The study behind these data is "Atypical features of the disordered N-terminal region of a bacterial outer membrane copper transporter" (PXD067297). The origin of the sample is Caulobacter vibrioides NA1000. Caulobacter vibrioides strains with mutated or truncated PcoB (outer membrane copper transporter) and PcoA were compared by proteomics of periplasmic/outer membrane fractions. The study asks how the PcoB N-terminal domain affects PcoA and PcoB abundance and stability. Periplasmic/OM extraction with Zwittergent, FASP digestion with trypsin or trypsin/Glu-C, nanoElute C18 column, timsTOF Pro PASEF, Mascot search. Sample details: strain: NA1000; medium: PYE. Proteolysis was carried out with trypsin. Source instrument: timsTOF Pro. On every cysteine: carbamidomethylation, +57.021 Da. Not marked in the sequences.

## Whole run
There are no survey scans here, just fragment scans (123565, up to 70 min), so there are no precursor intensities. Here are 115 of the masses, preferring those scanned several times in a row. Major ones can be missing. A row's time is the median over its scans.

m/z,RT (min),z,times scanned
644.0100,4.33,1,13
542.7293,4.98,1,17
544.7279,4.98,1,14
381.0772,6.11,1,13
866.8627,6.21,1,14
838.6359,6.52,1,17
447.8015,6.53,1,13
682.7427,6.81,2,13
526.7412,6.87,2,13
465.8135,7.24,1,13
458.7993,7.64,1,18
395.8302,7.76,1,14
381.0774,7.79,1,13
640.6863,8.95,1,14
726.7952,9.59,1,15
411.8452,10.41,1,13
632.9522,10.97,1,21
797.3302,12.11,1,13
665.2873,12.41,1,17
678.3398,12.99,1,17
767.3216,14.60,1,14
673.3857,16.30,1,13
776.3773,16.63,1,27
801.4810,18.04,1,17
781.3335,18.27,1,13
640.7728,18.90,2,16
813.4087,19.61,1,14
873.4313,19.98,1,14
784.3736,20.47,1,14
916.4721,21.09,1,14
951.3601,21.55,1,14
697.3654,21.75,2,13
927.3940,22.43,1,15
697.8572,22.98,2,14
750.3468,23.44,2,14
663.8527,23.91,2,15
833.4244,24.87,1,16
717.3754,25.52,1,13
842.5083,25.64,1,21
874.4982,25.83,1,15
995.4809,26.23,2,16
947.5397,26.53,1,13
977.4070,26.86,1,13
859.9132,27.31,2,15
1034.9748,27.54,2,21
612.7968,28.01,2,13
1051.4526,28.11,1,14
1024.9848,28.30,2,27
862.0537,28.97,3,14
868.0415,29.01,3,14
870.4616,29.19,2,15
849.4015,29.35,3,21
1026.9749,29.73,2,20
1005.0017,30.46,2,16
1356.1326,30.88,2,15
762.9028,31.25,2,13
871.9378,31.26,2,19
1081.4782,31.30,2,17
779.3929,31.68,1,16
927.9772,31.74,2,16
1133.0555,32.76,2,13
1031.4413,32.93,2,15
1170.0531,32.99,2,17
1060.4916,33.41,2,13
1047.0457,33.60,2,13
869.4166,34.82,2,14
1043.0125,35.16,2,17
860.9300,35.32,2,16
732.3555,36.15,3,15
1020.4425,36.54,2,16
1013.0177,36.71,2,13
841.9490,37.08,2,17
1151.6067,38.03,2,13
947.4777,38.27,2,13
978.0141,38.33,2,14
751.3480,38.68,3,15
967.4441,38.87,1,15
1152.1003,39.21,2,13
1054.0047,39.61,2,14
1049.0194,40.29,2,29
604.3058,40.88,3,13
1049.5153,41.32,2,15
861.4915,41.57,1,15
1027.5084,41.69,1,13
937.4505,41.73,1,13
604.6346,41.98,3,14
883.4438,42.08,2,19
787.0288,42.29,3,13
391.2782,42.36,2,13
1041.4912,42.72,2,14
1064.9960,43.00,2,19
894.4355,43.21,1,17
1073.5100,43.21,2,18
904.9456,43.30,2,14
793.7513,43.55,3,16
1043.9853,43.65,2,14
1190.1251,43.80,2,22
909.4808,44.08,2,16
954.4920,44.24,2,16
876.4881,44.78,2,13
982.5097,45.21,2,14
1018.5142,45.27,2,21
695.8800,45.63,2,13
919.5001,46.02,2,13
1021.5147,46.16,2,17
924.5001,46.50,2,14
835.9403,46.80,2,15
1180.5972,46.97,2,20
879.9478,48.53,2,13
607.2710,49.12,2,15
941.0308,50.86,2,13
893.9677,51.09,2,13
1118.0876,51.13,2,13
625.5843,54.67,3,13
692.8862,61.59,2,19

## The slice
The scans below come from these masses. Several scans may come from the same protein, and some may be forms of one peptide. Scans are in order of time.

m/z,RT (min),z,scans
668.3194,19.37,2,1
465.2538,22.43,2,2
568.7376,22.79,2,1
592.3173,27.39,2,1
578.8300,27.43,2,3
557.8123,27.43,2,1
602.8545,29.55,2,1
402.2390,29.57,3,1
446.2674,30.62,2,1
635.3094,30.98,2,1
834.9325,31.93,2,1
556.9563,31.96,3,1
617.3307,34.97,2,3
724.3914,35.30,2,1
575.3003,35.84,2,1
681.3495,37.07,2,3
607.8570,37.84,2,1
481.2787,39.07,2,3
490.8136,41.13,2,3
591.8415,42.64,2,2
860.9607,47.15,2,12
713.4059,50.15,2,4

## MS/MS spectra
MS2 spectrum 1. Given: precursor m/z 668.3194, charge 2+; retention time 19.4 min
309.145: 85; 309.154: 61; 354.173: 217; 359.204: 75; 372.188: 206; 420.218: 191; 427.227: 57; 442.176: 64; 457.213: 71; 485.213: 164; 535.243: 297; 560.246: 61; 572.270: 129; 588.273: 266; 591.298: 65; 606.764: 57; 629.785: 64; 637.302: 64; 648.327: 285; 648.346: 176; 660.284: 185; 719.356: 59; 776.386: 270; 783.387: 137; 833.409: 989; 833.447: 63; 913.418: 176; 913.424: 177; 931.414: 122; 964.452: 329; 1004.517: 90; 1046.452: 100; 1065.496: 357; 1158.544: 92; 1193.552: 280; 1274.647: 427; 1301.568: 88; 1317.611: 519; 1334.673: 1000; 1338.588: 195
Ion assignments: 420.218: y4, 535.243: y5, 648.327: y6, 776.386: y7, 833.409: y8, 964.452: y9, 1065.496: y10, 1193.552: y11, 372.188: b4, 560.246: b6, 588.273: y11-H2O(2+), 354.173: b4-H2O, 485.213: b5-H2O
Likeliest peptide: AAQTMGQIDASSR (confidence 99%)

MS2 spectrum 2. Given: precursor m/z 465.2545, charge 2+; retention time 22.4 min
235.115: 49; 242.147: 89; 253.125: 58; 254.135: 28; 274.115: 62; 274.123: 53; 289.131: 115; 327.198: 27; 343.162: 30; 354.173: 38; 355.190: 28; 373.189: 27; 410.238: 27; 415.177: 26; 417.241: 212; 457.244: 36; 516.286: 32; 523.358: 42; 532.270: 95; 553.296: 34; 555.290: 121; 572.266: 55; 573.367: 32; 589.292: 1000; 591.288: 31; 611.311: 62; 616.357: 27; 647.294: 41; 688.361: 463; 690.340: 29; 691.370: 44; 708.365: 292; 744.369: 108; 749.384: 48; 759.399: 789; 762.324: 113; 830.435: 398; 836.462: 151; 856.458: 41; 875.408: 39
Ion assignments: 417.241: y3, 532.270: y4, 589.292: y5, 688.361: y6, 759.399: y7, 830.435: y8, 242.147: b3, 572.266: y5-NH3, 343.162: internal AVGD, 415.177: internal GDLE
Likeliest peptide: VAAVGDLER (confidence 99%)

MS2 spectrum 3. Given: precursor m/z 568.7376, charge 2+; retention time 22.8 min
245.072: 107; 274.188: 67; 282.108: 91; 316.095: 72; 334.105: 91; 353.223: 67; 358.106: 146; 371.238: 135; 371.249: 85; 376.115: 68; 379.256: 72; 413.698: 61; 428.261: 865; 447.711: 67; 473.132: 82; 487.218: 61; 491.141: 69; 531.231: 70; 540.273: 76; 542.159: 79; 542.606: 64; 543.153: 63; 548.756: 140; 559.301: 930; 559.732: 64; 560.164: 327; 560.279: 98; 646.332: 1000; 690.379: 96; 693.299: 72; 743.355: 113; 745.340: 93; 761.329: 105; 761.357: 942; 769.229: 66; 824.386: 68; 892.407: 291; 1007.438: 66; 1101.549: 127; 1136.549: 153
Ion assignments: 274.188: y2, 371.238: y3, 428.261: y4, 559.301: y5, 646.332: y6, 761.357: y7, 892.407: y8, 1007.438: y9, 245.072: b2, 376.115: b3, 491.141: b4, 743.355: y7-H2O, 358.106: b3-H2O, 473.132: b4-H2O, 560.164: b5-H2O, 559.732: precursor-H2O(2+), 316.095: internal MDS-H2O, 334.105: internal MDS
Likeliest peptide: EDMDSMGPVR (confidence 99%)

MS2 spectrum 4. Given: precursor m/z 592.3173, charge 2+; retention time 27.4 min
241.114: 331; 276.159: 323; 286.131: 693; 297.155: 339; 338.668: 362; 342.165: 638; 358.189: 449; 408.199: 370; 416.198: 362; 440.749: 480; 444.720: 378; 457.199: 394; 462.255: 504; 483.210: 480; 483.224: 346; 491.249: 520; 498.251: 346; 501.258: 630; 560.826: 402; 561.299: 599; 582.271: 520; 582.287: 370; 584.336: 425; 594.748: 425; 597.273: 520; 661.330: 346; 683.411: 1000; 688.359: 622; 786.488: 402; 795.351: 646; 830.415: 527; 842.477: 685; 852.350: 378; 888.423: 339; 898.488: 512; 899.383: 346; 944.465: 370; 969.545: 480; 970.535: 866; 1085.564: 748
Ion assignments: 584.336: y5, 683.411: y6, 898.488: y9, 969.545: y10, 440.749: y9-H2O(2+), 483.224: b6-H2O, 582.287: b7-H2O
Likeliest peptide: VDAGGTVILTTH (confidence 85%)

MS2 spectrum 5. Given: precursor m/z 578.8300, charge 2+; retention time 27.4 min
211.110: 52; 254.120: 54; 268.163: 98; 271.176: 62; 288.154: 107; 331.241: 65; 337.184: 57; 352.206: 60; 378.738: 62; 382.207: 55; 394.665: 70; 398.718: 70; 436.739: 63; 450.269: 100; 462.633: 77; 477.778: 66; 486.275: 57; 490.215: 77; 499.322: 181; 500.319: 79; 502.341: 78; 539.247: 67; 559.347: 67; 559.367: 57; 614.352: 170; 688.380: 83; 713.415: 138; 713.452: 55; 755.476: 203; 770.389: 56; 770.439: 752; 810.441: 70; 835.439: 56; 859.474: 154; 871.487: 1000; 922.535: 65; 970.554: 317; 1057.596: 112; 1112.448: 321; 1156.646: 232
Ion assignments: 499.322: y5, 614.352: y6, 713.415: y7, 770.439: y8, 871.487: y9, 970.554: y10, 1057.596: y11, 268.163: b3-H2O, 288.154: internal SVT
Likeliest peptide: VSVTGVDPAIAK (confidence 99%)

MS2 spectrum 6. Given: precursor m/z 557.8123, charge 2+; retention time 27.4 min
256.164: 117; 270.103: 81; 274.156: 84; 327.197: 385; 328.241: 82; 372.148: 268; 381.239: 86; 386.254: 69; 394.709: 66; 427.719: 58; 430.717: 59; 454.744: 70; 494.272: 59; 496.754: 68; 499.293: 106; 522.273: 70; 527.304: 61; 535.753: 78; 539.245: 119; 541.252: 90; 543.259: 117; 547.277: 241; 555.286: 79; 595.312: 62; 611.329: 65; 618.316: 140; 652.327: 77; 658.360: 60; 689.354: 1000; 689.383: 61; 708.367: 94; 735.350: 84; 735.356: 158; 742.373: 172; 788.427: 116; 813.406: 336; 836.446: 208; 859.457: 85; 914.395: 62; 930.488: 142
Ion assignments: 547.277: y5, 618.316: y6, 689.354: y7, 788.427: y8, 394.709: y8(2+), 859.457: y9, 930.488: y10, 256.164: b3, 327.197: b4
Likeliest peptide: ALAAVAAGDLSR (confidence 99%)

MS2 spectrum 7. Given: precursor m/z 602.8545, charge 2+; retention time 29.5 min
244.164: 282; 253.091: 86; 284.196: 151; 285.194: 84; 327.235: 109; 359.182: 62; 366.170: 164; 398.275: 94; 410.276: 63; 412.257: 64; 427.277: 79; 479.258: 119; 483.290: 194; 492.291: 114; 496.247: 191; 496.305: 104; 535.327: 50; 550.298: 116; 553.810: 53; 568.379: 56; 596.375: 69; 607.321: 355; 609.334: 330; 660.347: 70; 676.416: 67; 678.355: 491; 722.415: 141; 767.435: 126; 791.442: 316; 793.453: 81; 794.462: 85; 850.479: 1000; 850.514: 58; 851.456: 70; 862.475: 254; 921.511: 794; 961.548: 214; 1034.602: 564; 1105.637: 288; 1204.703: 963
Ion assignments: 244.164: y2, 496.247: y4, 609.334: y5, 722.415: y6, 793.453: y7, 850.479: y8, 921.511: y9, 1034.602: y10, 1105.637: y11, 284.196: b3, 412.257: b5, 483.290: b6, 596.375: b7, 961.548: b10, 568.379: a7, 1204.703: precursor, 253.091: internal HD, 479.258: internal LIHD
Likeliest peptide: VALAGALIHDPK (confidence 99%)

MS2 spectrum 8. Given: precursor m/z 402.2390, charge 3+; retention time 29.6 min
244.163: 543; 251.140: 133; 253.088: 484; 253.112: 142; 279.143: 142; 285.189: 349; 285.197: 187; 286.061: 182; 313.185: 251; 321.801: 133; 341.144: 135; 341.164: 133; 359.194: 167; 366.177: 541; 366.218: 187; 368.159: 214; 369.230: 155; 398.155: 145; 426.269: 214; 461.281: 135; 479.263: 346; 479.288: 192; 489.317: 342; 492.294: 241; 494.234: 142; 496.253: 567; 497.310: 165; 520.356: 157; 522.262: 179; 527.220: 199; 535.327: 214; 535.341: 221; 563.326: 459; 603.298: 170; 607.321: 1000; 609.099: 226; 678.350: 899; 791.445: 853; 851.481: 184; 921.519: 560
Same neutral mass as scan 7, in a different charge state and at about the same time. The peaks in common include that scan's y2, y4 and y9.
Ion assignments: 244.163: y2, 359.194: y3, 496.253: y4, 921.519: y9
Likeliest peptide: VALAGALIHDPK (confidence 90%)

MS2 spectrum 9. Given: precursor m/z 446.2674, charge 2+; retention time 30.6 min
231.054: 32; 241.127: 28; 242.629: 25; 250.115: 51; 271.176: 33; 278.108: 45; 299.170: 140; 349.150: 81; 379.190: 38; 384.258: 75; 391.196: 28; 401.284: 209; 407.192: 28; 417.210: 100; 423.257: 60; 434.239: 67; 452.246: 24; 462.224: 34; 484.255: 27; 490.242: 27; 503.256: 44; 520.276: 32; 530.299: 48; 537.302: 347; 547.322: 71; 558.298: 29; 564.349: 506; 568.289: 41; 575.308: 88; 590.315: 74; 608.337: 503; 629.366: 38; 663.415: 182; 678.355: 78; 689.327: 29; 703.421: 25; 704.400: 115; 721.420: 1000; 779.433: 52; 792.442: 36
Ion assignments: 423.257: y3, 537.302: y4, 608.337: y5, 721.420: y6, 520.276: y4-NH3, 704.400: y6-NH3, 452.246: b5-NH3, 299.170: internal LAN, 349.150: internal ANY, 391.196: internal NYL
Likeliest peptide: AVLANYLK (confidence 99%)

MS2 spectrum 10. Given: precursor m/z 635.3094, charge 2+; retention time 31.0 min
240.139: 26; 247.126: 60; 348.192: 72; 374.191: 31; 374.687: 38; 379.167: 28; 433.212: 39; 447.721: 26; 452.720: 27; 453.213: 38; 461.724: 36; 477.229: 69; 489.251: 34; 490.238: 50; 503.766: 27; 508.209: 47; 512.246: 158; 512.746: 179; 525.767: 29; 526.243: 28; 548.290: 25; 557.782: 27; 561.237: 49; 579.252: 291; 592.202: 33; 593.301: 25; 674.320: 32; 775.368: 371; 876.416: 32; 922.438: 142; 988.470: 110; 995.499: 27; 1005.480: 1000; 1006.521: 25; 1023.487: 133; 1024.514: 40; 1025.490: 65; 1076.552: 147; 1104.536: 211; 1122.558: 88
Ion assignments: 247.126: y2, 508.209: b5, 579.252: b6, 775.368: b8, 922.438: b9, 461.724: b9(2+), 1023.487: b10, 512.246: b10(2+), 1122.558: b11, 477.229: y4-H2O, 561.237: b6-H2O, 452.720: b9-H2O(2+), 1005.480: b10-H2O, 1104.536: b11-H2O, 348.192: internal VFT, 512.746: b10(2+) iso1
Likeliest peptide: TGPDHAPVFTVE (confidence 99%)

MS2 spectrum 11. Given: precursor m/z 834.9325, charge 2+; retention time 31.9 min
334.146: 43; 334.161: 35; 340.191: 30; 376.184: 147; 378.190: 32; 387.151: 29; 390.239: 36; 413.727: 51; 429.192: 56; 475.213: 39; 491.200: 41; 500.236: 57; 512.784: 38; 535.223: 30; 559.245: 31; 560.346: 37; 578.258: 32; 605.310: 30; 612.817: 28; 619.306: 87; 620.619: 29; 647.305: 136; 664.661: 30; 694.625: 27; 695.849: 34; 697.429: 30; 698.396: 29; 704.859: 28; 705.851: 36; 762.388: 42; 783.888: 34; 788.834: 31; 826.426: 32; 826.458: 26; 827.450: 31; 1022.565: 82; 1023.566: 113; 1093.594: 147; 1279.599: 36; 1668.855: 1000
Ion assignments: 390.239: y4, 560.346: y6, 826.458: y8, 413.727: y8(2+), 1022.565: y10, 1093.594: y11, 704.859: y14(2+), 376.184: b3, 647.305: b6, 695.849: y14-H2O(2+), 619.306: a6, 826.426: precursor-NH3(2+), 1668.855: precursor, 387.151: internal DAEA
Likeliest peptide: LFDAEAPVEHAVSVGK (confidence 90%)

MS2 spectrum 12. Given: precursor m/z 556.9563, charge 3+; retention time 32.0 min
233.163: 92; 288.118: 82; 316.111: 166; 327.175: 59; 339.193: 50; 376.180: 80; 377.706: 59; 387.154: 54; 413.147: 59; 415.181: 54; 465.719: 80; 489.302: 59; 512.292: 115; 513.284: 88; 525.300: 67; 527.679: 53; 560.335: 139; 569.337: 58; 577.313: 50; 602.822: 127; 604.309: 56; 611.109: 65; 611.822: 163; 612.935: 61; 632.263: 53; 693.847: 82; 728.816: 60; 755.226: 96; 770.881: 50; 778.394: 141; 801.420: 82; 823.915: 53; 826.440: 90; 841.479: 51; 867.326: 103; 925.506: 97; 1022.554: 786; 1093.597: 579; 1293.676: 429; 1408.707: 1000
Same neutral mass as scan 11, at another charge and at about the same time. Shared peaks include that scan's b3, y6, y8, y10 and y11.
Ion assignments: 489.302: y5, 560.335: y6, 826.440: y8, 925.506: y9, 1022.554: y10, 1093.597: y11, 611.822: y12(2+), 1293.676: y13, 1408.707: y14, 778.394: y15(2+), 376.180: b3, 602.822: y12-H2O(2+), 233.163: a2, 316.111: internal DAE
Likeliest peptide: LFDAEAPVEHAVSVGK (confidence 99%)

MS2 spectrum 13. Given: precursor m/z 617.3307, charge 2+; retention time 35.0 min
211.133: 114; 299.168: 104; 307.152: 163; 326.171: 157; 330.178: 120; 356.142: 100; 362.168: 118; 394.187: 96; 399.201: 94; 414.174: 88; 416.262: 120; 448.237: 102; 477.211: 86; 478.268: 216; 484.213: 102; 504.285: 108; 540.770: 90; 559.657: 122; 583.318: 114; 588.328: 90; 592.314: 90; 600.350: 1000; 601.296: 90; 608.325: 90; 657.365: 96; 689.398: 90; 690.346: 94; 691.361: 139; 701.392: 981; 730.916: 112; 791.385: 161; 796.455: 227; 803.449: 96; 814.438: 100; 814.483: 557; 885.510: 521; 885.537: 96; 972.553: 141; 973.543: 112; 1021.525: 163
Ion assignments: 416.262: y4, 600.350: y6, 701.392: y7, 814.483: y8, 885.510: y9, 972.553: y10, 583.318: y6-NH3, 478.268: y10-NH3(2+), 608.325: precursor-H2O(2+)
Likeliest peptide: GGFSALTPSAIGR (confidence 99%)

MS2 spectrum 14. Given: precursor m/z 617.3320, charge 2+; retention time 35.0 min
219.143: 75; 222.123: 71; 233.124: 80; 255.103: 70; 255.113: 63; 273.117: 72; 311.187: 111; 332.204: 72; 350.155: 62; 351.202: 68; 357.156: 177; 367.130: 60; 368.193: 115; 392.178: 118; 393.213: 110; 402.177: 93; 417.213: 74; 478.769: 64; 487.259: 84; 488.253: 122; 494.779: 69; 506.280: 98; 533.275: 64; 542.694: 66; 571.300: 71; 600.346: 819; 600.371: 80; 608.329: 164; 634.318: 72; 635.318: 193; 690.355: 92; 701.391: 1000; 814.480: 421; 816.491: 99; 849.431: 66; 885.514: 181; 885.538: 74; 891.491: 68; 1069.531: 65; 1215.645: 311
The same precursor as scan 13 and at about the same time. Recurring here: scan 13's y6, y7, y8 and y9.
Ion assignments: 600.346: y6, 701.391: y7, 351.202: y7(2+), 814.480: y8, 885.514: y9, 533.275: b6, 634.318: b7, 402.177: b5-H2O, 608.329: precursor-H2O(2+)
Likeliest peptide: GGFSALTPSAIGR (confidence 90%)

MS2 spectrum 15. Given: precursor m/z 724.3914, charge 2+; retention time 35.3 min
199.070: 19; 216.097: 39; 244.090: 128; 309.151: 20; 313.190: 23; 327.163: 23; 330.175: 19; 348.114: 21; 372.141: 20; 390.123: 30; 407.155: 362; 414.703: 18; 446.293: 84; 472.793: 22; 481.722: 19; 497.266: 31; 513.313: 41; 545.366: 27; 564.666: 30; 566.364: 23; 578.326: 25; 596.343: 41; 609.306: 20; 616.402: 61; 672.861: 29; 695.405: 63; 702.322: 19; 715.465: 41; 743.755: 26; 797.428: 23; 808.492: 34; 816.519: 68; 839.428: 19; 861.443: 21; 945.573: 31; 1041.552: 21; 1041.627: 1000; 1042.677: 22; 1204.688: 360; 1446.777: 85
Ion assignments: 446.293: y4, 545.366: y5, 616.402: y6, 715.465: y7, 816.519: y8, 472.793: y9(2+), 1041.627: y10, 1204.688: y11, 244.090: b2, 407.155: b3, 390.123: b3-NH3, 216.097: a2, 327.163: internal PQT, 596.343: internal PQTVAV
Likeliest peptide: NEYPQTVAVVLSK (confidence 99%)

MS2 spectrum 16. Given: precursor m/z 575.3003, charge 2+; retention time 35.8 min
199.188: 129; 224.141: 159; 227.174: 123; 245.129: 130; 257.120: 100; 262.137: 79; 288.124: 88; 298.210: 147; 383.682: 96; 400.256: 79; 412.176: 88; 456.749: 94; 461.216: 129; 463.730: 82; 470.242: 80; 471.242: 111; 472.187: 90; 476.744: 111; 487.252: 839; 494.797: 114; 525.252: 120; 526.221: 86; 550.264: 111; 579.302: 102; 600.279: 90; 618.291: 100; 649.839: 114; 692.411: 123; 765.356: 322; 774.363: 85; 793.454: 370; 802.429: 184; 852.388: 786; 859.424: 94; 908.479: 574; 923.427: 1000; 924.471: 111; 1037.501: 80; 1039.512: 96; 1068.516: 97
Ion assignments: 262.137: y2, 487.252: y4, 618.291: y5, 765.356: y6, 852.388: y7, 923.427: y8, 227.174: b2, 298.210: b3, 600.279: y5-H2O, 472.187: internal MPQD
Likeliest peptide: LLASFMPQDK (confidence 99%)

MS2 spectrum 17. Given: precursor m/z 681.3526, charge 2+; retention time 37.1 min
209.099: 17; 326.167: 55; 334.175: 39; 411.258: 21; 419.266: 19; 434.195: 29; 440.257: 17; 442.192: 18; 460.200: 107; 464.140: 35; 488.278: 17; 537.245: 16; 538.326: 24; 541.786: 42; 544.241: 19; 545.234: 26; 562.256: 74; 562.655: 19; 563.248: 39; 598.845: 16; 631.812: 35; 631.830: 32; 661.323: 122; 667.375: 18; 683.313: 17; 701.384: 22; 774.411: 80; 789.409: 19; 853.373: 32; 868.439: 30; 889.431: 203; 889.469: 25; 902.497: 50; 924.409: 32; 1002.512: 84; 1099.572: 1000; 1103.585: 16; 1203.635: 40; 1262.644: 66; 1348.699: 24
Ion assignments: 434.195: y4, 562.256: y5, 661.323: y6, 774.411: y7, 889.431: y8, 1002.512: y9, 1099.572: y10, 1262.644: y11, 631.830: y11(2+), 701.384: b6, 544.241: y5-H2O, 545.234: y5-NH3, 541.786: y10-NH3(2+), 326.167: internal PID
Likeliest peptide: VYPIDLVQSDGR (confidence 99%)

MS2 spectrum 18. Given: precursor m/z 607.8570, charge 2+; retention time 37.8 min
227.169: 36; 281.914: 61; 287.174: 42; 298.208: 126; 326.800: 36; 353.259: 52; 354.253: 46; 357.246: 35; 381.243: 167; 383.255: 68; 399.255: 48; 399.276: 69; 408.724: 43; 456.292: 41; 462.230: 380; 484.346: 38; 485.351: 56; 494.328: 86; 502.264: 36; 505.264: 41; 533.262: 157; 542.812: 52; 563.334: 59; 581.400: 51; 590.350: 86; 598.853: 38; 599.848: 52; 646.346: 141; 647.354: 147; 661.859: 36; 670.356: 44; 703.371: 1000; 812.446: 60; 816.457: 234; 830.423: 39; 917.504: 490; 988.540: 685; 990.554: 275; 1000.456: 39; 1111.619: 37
Ion assignments: 462.230: y4, 533.262: y5, 646.346: y6, 703.371: y7, 816.457: y8, 917.504: y9, 988.540: y10, 298.208: b3, 399.255: b4, 542.812: y11-NH3(2+), 381.243: b4-H2O, 494.328: b5-H2O, 598.853: precursor-H2O(2+)
Likeliest peptide: LLATLGLASEAR (confidence 99%)

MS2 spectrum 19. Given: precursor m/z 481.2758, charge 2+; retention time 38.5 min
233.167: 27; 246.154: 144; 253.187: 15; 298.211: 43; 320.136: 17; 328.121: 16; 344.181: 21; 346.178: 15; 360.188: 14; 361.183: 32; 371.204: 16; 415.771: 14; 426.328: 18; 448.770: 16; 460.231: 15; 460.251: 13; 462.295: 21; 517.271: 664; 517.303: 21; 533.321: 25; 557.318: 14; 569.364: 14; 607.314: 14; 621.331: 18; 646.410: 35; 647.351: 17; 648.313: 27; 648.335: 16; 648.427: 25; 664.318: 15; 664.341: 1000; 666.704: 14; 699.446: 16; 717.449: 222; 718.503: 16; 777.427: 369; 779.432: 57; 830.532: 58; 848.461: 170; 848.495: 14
Ion assignments: 246.154: y2, 361.183: y3, 460.251: y4, 517.271: y5, 664.341: y6, 777.427: y7, 848.461: y8, 298.211: b3
Likeliest peptide: IAIFGVDAR (confidence 99%)

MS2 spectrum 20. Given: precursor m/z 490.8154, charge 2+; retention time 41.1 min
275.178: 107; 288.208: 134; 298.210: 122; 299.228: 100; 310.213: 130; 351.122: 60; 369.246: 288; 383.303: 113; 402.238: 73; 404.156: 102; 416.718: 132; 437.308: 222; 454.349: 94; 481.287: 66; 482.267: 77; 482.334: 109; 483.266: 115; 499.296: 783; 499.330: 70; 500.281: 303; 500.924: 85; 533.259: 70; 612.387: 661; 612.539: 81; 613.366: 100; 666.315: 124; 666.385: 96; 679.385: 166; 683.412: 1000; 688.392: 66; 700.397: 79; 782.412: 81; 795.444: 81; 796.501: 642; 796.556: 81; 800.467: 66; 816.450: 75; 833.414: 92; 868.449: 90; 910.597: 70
Ion assignments: 402.238: y4, 499.296: y5, 612.387: y6, 683.412: y7, 796.501: y8, 298.210: b3, 369.246: b4, 482.334: b5, 482.267: y5-NH3, 666.385: y7-NH3, 310.213: internal LPV
Likeliest peptide: ALLALPVGAR (confidence 99%)

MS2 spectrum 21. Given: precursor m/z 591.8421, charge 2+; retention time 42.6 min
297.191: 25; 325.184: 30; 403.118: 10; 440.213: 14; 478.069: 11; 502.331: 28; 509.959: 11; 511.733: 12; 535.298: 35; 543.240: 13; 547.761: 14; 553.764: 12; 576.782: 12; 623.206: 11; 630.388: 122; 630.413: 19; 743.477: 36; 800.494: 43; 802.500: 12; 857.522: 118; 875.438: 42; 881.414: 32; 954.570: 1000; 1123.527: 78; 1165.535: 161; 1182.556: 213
Ion assignments: 502.331: y4, 630.388: y5, 743.477: y6, 800.494: y7, 857.522: y8, 954.570: y9, 535.298: y10(2+), 440.213: b5, 325.184: internal PGGI
Likeliest peptide: LDPGGIQTLLR (confidence 99%)

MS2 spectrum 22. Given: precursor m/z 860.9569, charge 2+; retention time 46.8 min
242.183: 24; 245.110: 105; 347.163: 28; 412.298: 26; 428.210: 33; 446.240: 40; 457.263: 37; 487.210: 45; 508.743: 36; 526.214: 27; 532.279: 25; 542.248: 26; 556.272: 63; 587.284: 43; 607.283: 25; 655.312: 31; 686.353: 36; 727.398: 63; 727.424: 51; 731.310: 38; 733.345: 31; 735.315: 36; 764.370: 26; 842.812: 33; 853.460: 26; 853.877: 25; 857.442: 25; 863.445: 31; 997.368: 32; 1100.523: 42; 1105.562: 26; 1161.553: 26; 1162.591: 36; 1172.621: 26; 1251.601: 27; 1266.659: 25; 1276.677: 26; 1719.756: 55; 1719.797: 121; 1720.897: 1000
Ion assignments: 347.163: y3, 727.398: y7, 1266.659: y12, 556.272: b5, 857.442: b8
Likeliest peptide: (pyro)-QVLMTSITHPVIADGR (confidence 90%)

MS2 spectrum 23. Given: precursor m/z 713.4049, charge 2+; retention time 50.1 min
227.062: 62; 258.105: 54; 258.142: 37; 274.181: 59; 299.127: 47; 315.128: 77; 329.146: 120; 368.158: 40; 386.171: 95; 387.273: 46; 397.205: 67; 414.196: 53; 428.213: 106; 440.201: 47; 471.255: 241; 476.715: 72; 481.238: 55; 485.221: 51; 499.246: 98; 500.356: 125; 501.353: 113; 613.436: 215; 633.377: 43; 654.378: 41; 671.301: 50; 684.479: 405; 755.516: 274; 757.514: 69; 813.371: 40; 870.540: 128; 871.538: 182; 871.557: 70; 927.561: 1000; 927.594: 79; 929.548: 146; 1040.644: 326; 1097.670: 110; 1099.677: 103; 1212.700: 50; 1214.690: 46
Ion assignments: 870.540: y8, 927.561: y9, 499.246: b5, 481.238: b5-H2O, 471.255: a5, 315.128: internal EQG, 414.196: internal VEQG, 428.213: internal AVEQ
Likeliest peptide: AAVEQGLIDLVAAR (confidence 60%)

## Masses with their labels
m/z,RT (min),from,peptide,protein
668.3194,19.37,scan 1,AAQTMGQIDASSR,Methyl-accepting chemotaxis protein (A0A0H3CDH1)
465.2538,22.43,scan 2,VAAVGDLER,rnc
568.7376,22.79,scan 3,EDMDSMGPVR,fliG
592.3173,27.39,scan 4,VDAGGTVILTTH,ABC transporter ATP-binding protein (A0A0H3C816)
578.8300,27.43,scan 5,VSVTGVDPAIAK,rnc
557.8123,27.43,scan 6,ALAAVAAGDLSR,Methyl-accepting chemotaxis protein (A0A0H3CDH1)
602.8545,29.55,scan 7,VALAGALIHDPK,ABC transporter ATP-binding protein (A0A0H3C816)
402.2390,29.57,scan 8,VALAGALIHDPK,ABC transporter ATP-binding protein (A0A0H3C816)
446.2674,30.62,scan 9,AVLANYLK,fliG
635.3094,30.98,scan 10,TGPDHAPVFTVE,rnc
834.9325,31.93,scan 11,LFDAEAPVEHAVSVGK,DUF2849 domain-containing protein (A0A0H3C8U1)
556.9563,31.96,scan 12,LFDAEAPVEHAVSVGK,DUF2849 domain-containing protein (A0A0H3C8U1)
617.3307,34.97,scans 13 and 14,GGFSALTPSAIGR,TetR-family transcriptional regulator (A0A0H3CBC7)
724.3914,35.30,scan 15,NEYPQTVAVVLSK,fliG
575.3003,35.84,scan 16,LLASFMPQDK,fliG
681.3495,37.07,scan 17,VYPIDLVQSDGR,DUF2849 domain-containing protein (A0A0H3C8U1)
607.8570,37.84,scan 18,LLATLGLASEAR,ABC transporter ATP-binding protein (A0A0H3C816)
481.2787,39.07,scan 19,IAIFGVDAR,ABC transporter ATP-binding protein (A0A0H3C816)
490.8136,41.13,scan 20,ALLALPVGAR,TetR-family transcriptional regulator (A0A0H3CBC7)
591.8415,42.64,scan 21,LDPGGIQTLLR,fliG
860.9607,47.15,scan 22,(pyro)-QVLMTSITHPVIADGR,Methyl-accepting chemotaxis protein (A0A0H3CDH1)
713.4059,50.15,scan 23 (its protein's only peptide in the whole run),AAVEQGLIDLVAAR (uncertain),"Enoyl-CoA hydratase/isomerase family protein (A0A0H3C9C7), if the peptide is right (rests on one peptide)"

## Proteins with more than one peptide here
- Scans 1, 6 and 22: 3 peptides of Methyl-accepting chemotaxis protein (CCNA_02935, A0A0H3CDH1). These scans cover residues 193-208, 439-450 and 558-570 of its 737 residues.
- Scans 2, 5 and 10: 3 peptides of Ribonuclease 3 (rnc, B8H627). These scans cover residues 5-13 and 186-209 of its 231 residues.
- Scans 3, 9, 15, 16 and 21: 5 peptides of Flagellar motor switch protein FliG (fliG, Q04955). These scans cover residues 87-96, 122-142, 248-258 and 294-303 of its 340 residues.
- Scans 4, 7, 8, 18 and 19: 4 peptides of ABC transporter ATP-binding protein (CCNA_00881, A0A0H3C816). These scans cover residues 64-72, 122-133, 147-158 and 185-196 of its 250 residues.
- Scans 11, 12 and 17: 2 peptides of DUF2849 domain-containing protein (CCNA_01176, A0A0H3C8U1). These scans cover residues 31-46 and 55-66 of its 119 residues.
- Scans 13, 14 and 20: 2 peptides of TetR-family transcriptional regulator (CCNA_02745, A0A0H3CBC7). These scans cover residues 36-48 and 92-101 of its 213 residues.